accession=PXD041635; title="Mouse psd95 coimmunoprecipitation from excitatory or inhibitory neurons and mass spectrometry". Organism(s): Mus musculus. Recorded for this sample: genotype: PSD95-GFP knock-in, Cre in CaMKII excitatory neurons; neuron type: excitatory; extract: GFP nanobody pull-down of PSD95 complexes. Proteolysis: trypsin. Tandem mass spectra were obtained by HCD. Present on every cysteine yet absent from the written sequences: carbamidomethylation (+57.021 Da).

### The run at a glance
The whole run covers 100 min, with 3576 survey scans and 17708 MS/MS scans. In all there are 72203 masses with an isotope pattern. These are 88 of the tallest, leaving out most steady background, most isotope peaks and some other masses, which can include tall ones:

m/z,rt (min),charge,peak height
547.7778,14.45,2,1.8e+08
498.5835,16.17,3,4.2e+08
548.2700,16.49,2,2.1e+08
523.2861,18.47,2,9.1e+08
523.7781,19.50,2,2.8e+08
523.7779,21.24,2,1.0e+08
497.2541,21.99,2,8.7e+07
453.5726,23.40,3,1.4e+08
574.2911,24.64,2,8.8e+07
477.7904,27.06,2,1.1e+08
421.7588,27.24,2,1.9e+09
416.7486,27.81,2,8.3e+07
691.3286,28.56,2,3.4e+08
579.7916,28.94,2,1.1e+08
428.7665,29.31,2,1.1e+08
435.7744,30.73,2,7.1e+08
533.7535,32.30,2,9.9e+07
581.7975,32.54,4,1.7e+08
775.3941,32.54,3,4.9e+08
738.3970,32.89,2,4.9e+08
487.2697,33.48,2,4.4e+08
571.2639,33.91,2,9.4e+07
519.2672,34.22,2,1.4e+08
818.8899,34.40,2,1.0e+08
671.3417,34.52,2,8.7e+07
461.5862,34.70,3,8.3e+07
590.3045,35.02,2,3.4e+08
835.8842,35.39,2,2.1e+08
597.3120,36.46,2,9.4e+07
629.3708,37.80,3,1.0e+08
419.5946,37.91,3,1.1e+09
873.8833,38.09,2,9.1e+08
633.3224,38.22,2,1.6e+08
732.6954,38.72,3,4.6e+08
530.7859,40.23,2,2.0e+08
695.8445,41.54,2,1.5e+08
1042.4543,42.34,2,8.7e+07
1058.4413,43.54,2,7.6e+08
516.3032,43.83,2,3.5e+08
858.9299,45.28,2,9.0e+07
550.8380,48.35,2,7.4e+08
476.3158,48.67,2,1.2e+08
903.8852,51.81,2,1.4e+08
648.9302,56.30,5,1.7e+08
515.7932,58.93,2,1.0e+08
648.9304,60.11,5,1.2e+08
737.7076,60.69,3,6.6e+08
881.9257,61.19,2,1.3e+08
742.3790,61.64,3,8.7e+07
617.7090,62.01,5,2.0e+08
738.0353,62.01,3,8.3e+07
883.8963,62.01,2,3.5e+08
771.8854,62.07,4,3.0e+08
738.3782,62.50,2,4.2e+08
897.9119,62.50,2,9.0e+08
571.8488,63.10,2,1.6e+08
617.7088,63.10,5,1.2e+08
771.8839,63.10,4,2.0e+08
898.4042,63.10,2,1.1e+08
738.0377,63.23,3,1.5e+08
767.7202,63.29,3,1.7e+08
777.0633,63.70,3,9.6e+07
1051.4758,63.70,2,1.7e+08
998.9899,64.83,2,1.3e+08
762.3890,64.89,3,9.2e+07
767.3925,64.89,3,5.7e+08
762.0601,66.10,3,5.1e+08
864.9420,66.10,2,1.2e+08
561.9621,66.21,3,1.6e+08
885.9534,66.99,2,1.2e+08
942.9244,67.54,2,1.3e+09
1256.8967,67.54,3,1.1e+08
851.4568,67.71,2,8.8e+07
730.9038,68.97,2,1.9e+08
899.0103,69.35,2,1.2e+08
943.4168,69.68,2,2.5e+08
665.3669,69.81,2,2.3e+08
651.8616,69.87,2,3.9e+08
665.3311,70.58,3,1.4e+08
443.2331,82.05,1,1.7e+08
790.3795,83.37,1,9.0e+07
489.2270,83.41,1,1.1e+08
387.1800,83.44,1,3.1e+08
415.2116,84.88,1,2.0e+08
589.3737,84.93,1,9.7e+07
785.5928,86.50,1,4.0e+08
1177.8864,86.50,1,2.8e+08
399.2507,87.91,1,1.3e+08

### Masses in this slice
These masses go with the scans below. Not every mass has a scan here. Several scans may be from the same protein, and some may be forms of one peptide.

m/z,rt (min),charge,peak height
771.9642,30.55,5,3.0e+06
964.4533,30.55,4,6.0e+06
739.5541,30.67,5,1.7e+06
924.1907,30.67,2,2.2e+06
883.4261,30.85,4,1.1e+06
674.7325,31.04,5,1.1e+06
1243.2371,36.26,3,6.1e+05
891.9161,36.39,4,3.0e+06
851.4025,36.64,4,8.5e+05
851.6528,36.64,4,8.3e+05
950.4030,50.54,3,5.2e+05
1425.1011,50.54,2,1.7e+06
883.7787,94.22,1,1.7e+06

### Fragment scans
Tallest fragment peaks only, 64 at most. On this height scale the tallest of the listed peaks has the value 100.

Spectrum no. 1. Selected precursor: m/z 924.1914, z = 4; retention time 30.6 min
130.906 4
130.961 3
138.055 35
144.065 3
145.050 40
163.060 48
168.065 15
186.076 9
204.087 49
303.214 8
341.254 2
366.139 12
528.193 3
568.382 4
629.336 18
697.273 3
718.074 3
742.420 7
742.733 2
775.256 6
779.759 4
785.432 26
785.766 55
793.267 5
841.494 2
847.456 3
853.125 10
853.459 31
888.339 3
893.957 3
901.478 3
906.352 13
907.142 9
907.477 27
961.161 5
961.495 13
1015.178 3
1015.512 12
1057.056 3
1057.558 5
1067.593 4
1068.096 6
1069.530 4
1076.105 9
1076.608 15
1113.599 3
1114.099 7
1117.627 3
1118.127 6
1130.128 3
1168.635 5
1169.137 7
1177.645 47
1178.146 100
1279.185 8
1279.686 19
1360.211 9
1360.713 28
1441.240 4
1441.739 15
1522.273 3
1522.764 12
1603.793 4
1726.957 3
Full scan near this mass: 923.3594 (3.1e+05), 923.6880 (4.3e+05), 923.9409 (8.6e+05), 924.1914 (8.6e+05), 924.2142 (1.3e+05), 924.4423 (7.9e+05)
Best hit: KLVQVGIYN(HexNAc2Hex7)GTHVIPNDRK picked at isotope +2, 90%
Fragment annotation:
- 138.055: ox HexNAc fragment
- 144.065: ox HexNAc fragment
- 168.065: ox HexNAc-2H2O
- 186.076: ox HexNAc-H2O
- 204.087: ox HexNAc
- 303.214: y2
- 341.254: b3
- 366.139: ox HexHexNAc
- 528.193: ox Hex2HexNAc
- 568.382: b5
- 629.336: y5
- 742.420: y6
- 785.432: Y1+++
- 785.766: Y1+++ iso1
- 841.494: y7
- 853.125: Y2+++
- 853.459: Y2+++ iso1
- 907.142: Y3+++
- 907.477: Y3+++ iso1
- 961.161: Y4+++
- 961.495: Y4+++ iso1
- 1015.178: Y5+++
- 1015.512: Y5+++ iso1
- 1076.105: Y0++
- 1076.608: Y0++ iso1
- 1177.645: Y1++
- 1178.146: Y1++ iso1
- 1279.185: Y2++
- 1279.686: Y2++ iso1
- 1360.211: Y3++
- 1360.713: Y3++ iso1
- 1441.240: Y4++
- 1441.739: Y4++ iso1
- 1522.273: Y5++
- 1522.764: Y5++ iso1

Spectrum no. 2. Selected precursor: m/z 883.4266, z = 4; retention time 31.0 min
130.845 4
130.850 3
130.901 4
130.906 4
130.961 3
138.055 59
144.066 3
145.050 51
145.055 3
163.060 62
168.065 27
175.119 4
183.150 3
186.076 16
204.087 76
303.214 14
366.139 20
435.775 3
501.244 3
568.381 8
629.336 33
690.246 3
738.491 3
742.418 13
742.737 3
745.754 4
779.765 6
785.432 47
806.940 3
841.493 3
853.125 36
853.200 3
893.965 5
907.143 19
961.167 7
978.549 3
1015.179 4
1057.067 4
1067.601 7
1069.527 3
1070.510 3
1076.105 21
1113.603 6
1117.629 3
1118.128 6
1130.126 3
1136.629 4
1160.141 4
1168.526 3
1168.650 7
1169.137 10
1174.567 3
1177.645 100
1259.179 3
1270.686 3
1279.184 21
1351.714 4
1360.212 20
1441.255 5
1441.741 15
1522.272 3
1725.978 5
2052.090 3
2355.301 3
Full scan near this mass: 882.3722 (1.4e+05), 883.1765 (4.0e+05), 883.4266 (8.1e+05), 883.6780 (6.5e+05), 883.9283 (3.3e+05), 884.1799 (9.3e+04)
Best hit: KLVQVGIYN(HexNAc2Hex6)GTHVIPNDRK picked at isotope +1, 90%
Fragment annotation:
- 138.055: ox HexNAc fragment
- 144.066: ox HexNAc fragment
- 168.065: ox HexNAc-2H2O
- 186.076: ox HexNAc-H2O
- 204.087: ox HexNAc
- 303.214: y2
- 366.139: ox HexHexNAc
- 568.381: b5
- 629.336: y5
- 738.491: b7
- 742.418: y6
- 785.432: Y1+++
- 841.493: y7
- 853.125: Y2+++
- 907.143: Y3+++
- 961.167: Y4+++
- 978.549: y8
- 1015.179: Y5+++
- 1076.105: Y0++
- 1136.629: y10
- 1177.645: Y1++
- 1279.184: Y2++
- 1360.212: Y3++
- 1441.255: Y4++
- 1522.272: Y5++

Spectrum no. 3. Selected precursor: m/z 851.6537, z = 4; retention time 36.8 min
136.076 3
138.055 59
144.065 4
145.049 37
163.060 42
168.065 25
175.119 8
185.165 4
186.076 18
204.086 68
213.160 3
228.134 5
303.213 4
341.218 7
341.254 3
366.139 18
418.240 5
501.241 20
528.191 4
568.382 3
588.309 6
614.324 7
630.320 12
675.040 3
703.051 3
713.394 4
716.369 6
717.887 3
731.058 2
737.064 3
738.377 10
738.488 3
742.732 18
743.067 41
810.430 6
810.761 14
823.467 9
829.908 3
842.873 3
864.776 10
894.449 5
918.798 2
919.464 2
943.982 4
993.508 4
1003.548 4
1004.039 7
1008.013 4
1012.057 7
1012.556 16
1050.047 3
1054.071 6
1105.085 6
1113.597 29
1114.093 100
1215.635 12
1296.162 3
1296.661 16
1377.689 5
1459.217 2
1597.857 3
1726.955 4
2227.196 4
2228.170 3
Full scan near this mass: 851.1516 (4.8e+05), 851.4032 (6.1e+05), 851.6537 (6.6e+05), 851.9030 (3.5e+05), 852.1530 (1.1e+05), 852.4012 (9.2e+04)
Best hit: KLVQVGIYN(HexNAc2Hex6)GTHVIPNDR picked at isotope +2, 90%
Fragment annotation:
- 136.076: immonium Y
- 138.055: ox HexNAc fragment
- 144.065: ox HexNAc fragment
- 168.065: ox HexNAc-2H2O
- 175.119: y1
- 185.165: int LV-CO
- 186.076: ox HexNAc-H2O
- 204.086: ox HexNAc
- 213.160: int LV
- 228.134: int VQ
- 341.218: int LVQ
- 341.254: b3
- 366.139: ox HexHexNAc
- 501.241: y4
- 528.191: ox Hex2HexNAc
- 568.382: b5
- 614.324: y5
- 675.040: Y0+++
- 713.394: y6
- 738.488: b7
- 742.732: Y1+++
- 743.067: Y1+++ iso1
- 810.430: Y2+++
- 810.761: Y2+++ iso1
- 1012.057: Y0++
- 1012.556: Y0++ iso1
- 1113.597: Y1++
- 1114.093: Y1++ iso1
- 1296.162: Y3++
- 1296.661: Y3++ iso1

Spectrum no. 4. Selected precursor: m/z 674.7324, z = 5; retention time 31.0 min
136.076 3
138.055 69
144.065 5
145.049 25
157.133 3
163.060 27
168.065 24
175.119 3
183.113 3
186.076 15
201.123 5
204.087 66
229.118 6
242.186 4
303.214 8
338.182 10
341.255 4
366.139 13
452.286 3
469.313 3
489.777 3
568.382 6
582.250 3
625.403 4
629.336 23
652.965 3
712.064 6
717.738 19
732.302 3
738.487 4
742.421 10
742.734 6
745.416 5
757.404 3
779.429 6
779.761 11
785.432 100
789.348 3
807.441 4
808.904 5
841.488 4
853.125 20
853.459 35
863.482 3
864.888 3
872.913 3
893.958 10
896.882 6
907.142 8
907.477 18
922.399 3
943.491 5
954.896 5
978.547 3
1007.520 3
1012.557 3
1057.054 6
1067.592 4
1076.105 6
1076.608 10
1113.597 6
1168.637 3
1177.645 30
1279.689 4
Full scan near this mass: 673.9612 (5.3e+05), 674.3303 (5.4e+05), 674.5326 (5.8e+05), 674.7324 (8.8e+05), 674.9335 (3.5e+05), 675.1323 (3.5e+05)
Best hit: KLVQVGIYNGTHVIPNDRK, glycosylated (about 1216 Da of glycan, composition uncertain), taking the precursor as the M+2 isotope peak, 90%
Fragment annotation:
- 136.076: immonium Y
- 138.055: ox HexNAc fragment
- 144.065: ox HexNAc fragment
- 168.065: ox HexNAc-2H2O
- 186.076: ox HexNAc-H2O
- 204.087: ox HexNAc
- 242.186: b2
- 303.214: y2
- 338.182: int THV
- 341.255: b3
- 366.139: ox HexHexNAc
- 452.286: b4-NH3
- 469.313: b4
- 489.777: y8++
- 568.382: b5
- 625.403: b6
- 629.336: y5
- 717.738: Y0+++
- 738.487: b7
- 742.421: y6
- 785.432: Y1+++
- 841.488: y7
- 853.125: Y2+++
- 853.459: Y2+++ iso1
- 907.142: Y3+++
- 907.477: Y3+++ iso1
- 978.547: y8
- 1076.105: Y0++
- 1076.608: Y0++ iso1
- 1177.645: Y1++

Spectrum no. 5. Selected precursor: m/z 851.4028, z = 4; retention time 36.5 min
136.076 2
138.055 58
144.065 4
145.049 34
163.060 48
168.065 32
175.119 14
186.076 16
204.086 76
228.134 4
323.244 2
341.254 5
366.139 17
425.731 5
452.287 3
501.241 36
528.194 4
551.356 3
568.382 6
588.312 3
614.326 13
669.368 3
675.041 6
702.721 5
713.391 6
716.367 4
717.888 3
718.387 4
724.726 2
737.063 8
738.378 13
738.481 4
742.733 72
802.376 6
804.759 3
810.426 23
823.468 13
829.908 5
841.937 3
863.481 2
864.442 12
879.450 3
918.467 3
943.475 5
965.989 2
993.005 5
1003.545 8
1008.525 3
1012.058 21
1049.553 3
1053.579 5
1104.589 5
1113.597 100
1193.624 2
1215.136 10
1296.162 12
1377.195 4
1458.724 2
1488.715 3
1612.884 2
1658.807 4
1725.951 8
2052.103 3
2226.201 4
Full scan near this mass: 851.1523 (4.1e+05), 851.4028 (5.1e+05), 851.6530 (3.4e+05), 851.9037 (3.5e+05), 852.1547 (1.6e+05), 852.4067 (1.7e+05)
Best hit: KLVQVGIYN(HexNAc2Hex6)GTHVIPNDR picked at isotope +1, 90%
Fragment annotation:
- 136.076: immonium Y
- 138.055: ox HexNAc fragment
- 144.065: ox HexNAc fragment
- 168.065: ox HexNAc-2H2O
- 175.119: y1
- 186.076: ox HexNAc-H2O
- 204.086: ox HexNAc
- 228.134: int VQ
- 323.244: b3-H2O
- 341.254: b3
- 366.139: ox HexHexNAc
- 425.731: y7++
- 452.287: b4-NH3
- 501.241: y4
- 528.194: ox Hex2HexNAc
- 551.356: b5-NH3
- 568.382: b5
- 614.326: y5
- 675.041: Y0+++
- 713.391: y6
- 738.481: b7
- 742.733: Y1+++
- 810.426: Y2+++
- 841.937: y15++
- 864.442: Y3+++
- 918.467: Y4+++
- 1008.525: y9
- 1012.058: Y0++
- 1113.597: Y1++
- 1215.136: Y2++
- 1296.162: Y3++
- 1377.195: Y4++
- 2226.201: Y1

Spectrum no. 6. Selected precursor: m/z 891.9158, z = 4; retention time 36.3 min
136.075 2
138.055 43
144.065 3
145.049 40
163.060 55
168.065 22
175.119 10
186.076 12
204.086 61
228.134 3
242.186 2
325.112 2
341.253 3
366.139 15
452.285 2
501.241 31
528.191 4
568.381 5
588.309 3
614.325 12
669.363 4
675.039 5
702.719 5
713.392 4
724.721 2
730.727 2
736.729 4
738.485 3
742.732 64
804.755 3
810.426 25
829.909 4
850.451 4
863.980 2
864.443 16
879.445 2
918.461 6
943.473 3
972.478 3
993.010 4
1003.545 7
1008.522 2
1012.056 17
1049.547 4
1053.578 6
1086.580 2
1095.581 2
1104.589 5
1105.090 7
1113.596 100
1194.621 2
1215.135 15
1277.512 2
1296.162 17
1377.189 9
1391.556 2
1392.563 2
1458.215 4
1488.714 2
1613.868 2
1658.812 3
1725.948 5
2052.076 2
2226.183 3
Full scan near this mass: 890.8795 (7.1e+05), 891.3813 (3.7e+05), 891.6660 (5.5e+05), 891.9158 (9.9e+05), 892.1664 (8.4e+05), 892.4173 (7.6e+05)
Best hit: KLVQVGIYN(HexNAc2Hex7)GTHVIPNDR picked at isotope +1, 90%
Fragment annotation:
- 136.075: immonium Y
- 138.055: ox HexNAc fragment
- 144.065: ox HexNAc fragment
- 168.065: ox HexNAc-2H2O
- 175.119: y1
- 186.076: ox HexNAc-H2O
- 204.086: ox HexNAc
- 228.134: int VQ
- 242.186: b2
- 341.253: b3
- 366.139: ox HexHexNAc
- 452.285: b4-NH3
- 501.241: y4
- 528.191: ox Hex2HexNAc
- 568.381: b5
- 614.325: y5
- 675.039: Y0+++
- 713.392: y6
- 738.485: b7
- 742.732: Y1+++
- 810.426: Y2+++
- 850.451: y7
- 864.443: Y3+++
- 918.461: Y4+++
- 972.478: Y5+++
- 1008.522: y9
- 1012.056: Y0++
- 1113.596: Y1++
- 1215.135: Y2++
- 1296.162: Y3++
- 1377.189: Y4++
- 1458.215: Y5++
- 2226.183: Y1

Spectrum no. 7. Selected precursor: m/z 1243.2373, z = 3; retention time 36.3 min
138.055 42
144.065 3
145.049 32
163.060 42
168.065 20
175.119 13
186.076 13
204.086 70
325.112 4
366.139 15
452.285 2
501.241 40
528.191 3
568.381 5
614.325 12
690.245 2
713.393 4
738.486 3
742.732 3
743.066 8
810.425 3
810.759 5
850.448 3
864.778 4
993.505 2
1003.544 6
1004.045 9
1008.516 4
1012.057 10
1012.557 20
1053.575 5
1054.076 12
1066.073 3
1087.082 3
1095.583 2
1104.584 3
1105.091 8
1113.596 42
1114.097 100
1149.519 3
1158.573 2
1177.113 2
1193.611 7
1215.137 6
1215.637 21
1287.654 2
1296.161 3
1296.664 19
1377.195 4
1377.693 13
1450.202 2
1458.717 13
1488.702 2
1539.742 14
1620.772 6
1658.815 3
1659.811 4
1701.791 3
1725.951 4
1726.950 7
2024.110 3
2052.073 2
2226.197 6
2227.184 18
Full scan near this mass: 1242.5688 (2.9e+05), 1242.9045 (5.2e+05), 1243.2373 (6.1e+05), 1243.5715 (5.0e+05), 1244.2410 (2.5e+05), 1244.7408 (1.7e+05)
Best hit: KLVQVGIYN(HexNAc2Hex8)GTHVIPNDR picked at isotope +2, 90%
Fragment annotation:
- 138.055: ox HexNAc fragment
- 144.065: ox HexNAc fragment
- 168.065: ox HexNAc-2H2O
- 175.119: y1
- 186.076: ox HexNAc-H2O
- 204.086: ox HexNAc
- 366.139: ox HexHexNAc
- 452.285: b4-NH3
- 501.241: y4
- 528.191: ox Hex2HexNAc
- 568.381: b5
- 614.325: y5
- 713.393: y6
- 738.486: b7
- 742.732: Y1+++
- 743.066: Y1+++ iso1
- 810.425: Y2+++
- 810.759: Y2+++ iso1
- 850.448: y7
- 1008.516: y9
- 1012.057: Y0++
- 1012.557: Y0++ iso1
- 1113.596: Y1++
- 1114.097: Y1++ iso1
- 1215.137: Y2++
- 1215.637: Y2++ iso1
- 1296.161: Y3++
- 1296.664: Y3++ iso1
- 1377.195: Y4++
- 1377.693: Y4++ iso1
- 2226.197: Y1
- 2227.184: Y1 iso1

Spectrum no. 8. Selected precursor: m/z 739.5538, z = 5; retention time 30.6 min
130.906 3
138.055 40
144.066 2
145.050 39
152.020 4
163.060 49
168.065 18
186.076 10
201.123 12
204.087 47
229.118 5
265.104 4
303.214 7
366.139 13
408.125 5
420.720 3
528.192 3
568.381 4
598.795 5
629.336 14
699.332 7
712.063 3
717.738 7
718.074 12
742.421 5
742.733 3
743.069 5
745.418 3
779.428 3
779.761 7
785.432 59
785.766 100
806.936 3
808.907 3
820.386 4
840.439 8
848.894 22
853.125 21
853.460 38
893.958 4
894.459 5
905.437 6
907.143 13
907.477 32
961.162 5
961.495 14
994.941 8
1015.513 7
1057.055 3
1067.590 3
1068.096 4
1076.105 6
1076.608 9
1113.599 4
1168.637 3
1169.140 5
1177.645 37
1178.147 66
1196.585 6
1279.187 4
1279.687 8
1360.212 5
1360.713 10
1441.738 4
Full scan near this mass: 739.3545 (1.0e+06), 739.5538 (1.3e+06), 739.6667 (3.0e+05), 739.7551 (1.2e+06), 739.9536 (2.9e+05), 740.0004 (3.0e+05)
Best hit: KLVQVGIYN(HexNAc2Hex7)GTHVIPNDRK picked at isotope +2, 90%
Fragment annotation:
- 138.055: ox HexNAc fragment
- 144.066: ox HexNAc fragment
- 168.065: ox HexNAc-2H2O
- 186.076: ox HexNAc-H2O
- 204.087: ox HexNAc
- 303.214: y2
- 366.139: ox HexHexNAc
- 528.192: ox Hex2HexNAc
- 568.381: b5
- 629.336: y5
- 717.738: Y0+++
- 718.074: Y0+++ iso1
- 742.421: y6
- 785.432: Y1+++
- 785.766: Y1+++ iso1
- 853.125: Y2+++
- 853.460: Y2+++ iso1
- 907.143: Y3+++
- 907.477: Y3+++ iso1
- 961.162: Y4+++
- 961.495: Y4+++ iso1
- 1076.105: Y0++
- 1076.608: Y0++ iso1
- 1177.645: Y1++
- 1178.147: Y1++ iso1
- 1279.187: Y2++
- 1279.687: Y2++ iso1
- 1360.212: Y3++
- 1360.713: Y3++ iso1

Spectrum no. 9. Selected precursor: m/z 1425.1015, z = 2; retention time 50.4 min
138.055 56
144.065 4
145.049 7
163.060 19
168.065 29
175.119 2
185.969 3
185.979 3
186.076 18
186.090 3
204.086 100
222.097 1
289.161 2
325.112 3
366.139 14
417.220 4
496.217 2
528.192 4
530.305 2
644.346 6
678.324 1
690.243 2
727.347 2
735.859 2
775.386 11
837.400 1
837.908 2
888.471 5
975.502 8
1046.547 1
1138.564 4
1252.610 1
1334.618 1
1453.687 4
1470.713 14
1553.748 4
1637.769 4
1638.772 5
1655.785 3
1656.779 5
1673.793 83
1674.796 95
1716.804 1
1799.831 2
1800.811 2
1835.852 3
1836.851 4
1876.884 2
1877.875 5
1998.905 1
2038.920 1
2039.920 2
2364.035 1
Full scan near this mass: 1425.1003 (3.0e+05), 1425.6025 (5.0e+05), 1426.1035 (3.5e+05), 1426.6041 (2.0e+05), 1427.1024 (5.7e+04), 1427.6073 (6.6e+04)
Best hit: FAN(HexNAc2Hex6)YSIMNLQNR, 90%
Fragment annotation:
- 138.055: ox HexNAc fragment
- 144.065: ox HexNAc fragment
- 168.065: ox HexNAc-2H2O
- 175.119: y1
- 186.076: ox HexNAc-H2O
- 204.086: ox HexNAc
- 289.161: y2
- 366.139: ox HexHexNAc
- 417.220: y3
- 496.217: b4
- 528.192: ox Hex2HexNAc
- 530.305: y4
- 644.346: y5
- 678.324: b6-H2O
- 735.859: Y0++
- 775.386: y6
- 837.400: Y1++
- 837.908: Y1++ iso1
- 888.471: y7
- 975.502: y8
- 1138.564: y9
- 1252.610: y10
- 1470.713: Y0
- 1673.793: Y1
- 1674.796: Y1 iso1
- 1876.884: Y2
- 1877.875: Y2 iso1
- 2038.920: Y3
- 2039.920: Y3 iso1

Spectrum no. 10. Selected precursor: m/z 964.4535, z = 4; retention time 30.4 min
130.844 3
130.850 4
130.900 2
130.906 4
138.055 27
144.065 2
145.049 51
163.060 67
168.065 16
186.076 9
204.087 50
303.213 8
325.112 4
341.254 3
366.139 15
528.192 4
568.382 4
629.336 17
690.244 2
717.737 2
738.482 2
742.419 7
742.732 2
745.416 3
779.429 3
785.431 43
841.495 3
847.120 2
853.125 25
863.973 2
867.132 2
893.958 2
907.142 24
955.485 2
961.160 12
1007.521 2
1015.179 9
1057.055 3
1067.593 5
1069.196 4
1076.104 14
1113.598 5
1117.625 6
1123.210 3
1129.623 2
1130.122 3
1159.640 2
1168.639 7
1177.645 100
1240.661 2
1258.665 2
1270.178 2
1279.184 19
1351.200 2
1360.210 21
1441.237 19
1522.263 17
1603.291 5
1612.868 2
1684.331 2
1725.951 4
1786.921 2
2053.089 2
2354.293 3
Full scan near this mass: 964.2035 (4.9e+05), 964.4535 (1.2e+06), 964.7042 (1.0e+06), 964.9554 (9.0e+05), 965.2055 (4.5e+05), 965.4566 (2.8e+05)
Best hit: KLVQVGIYN(HexNAc2Hex8)GTHVIPNDRK picked at isotope +1, 90%
Fragment annotation:
- 138.055: ox HexNAc fragment
- 144.065: ox HexNAc fragment
- 168.065: ox HexNAc-2H2O
- 186.076: ox HexNAc-H2O
- 204.087: ox HexNAc
- 303.213: y2
- 341.254: b3
- 366.139: ox HexHexNAc
- 528.192: ox Hex2HexNAc
- 568.382: b5
- 629.336: y5
- 717.737: Y0+++
- 738.482: b7
- 742.419: y6
- 785.431: Y1+++
- 841.495: y7
- 853.125: Y2+++
- 907.142: Y3+++
- 961.160: Y4+++
- 1015.179: Y5+++
- 1076.104: Y0++
- 1177.645: Y1++
- 1279.184: Y2++
- 1360.210: Y3++
- 1441.237: Y4++
- 1522.263: Y5++
- 2354.293: Y1

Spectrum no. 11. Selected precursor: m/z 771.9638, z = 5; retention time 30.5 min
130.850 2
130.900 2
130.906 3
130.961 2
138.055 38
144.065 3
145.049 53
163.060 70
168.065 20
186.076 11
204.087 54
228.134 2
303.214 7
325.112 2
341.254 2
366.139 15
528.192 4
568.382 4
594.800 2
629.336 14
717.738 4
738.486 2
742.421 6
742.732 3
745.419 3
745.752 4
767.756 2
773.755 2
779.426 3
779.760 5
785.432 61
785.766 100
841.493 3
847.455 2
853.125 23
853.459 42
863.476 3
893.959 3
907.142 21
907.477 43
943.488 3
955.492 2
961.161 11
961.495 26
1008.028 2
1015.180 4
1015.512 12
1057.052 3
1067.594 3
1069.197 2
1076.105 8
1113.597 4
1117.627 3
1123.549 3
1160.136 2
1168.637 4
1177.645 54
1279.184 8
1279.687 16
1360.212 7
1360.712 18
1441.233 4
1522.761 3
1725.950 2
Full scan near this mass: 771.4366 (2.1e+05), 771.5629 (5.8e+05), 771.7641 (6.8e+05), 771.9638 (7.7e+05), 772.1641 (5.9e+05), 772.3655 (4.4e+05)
Best hit: KLVQVGIYN(HexNAc2Hex8)GTHVIPNDRK picked at isotope +2, 90%
Fragment annotation:
- 138.055: ox HexNAc fragment
- 144.065: ox HexNAc fragment
- 168.065: ox HexNAc-2H2O
- 186.076: ox HexNAc-H2O
- 204.087: ox HexNAc
- 228.134: int VQ
- 303.214: y2
- 341.254: b3
- 366.139: ox HexHexNAc
- 528.192: ox Hex2HexNAc
- 568.382: b5
- 629.336: y5
- 717.738: Y0+++
- 738.486: b7
- 742.421: y6
- 785.432: Y1+++
- 785.766: Y1+++ iso1
- 841.493: y7
- 853.125: Y2+++
- 853.459: Y2+++ iso1
- 907.142: Y3+++
- 907.477: Y3+++ iso1
- 961.161: Y4+++
- 961.495: Y4+++ iso1
- 1015.180: Y5+++
- 1015.512: Y5+++ iso1
- 1076.105: Y0++
- 1177.645: Y1++
- 1279.184: Y2++
- 1279.687: Y2++ iso1
- 1360.212: Y3++
- 1360.712: Y3++ iso1
- 1441.233: Y4++

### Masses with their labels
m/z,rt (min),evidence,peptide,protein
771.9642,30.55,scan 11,KLVQVGIYN(HexNAc2Hex8)GTHVIPNDRK picked at isotope +2,Grin1
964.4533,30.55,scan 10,KLVQVGIYN(HexNAc2Hex8)GTHVIPNDRK picked at isotope +1,Grin1
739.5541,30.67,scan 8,KLVQVGIYN(HexNAc2Hex7)GTHVIPNDRK picked at isotope +2,Grin1
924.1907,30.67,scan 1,KLVQVGIYN(HexNAc2Hex7)GTHVIPNDRK picked at isotope +2,Grin1
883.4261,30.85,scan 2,KLVQVGIYN(HexNAc2Hex6)GTHVIPNDRK picked at isotope +1,Grin1
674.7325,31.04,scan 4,"KLVQVGIYNGTHVIPNDRK plus an N-glycan near 1216 Da; its composition is open, taking the precursor as the M+2 isotope peak",Grin1
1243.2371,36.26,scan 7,KLVQVGIYN(HexNAc2Hex8)GTHVIPNDR picked at isotope +2,Grin1
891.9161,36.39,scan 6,KLVQVGIYN(HexNAc2Hex7)GTHVIPNDR picked at isotope +1,Grin1
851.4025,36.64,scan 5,KLVQVGIYN(HexNAc2Hex6)GTHVIPNDR picked at isotope +1,Grin1
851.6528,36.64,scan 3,KLVQVGIYN(HexNAc2Hex6)GTHVIPNDR picked at isotope +2,Grin1
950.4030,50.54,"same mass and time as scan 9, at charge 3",FAN(HexNAc2Hex6)YSIMNLQNR,Grin1
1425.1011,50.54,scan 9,FAN(HexNAc2Hex6)YSIMNLQNR,Grin1
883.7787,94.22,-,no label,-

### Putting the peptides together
- Scans 1, 2, 3, 4, 5, 6, 7, 8, 9, 10 and 11: 3 peptides of Glutamate receptor ionotropic, NMDA 1 (Grin1, P35438). These scans cover residues 348-378 of its 938 residues.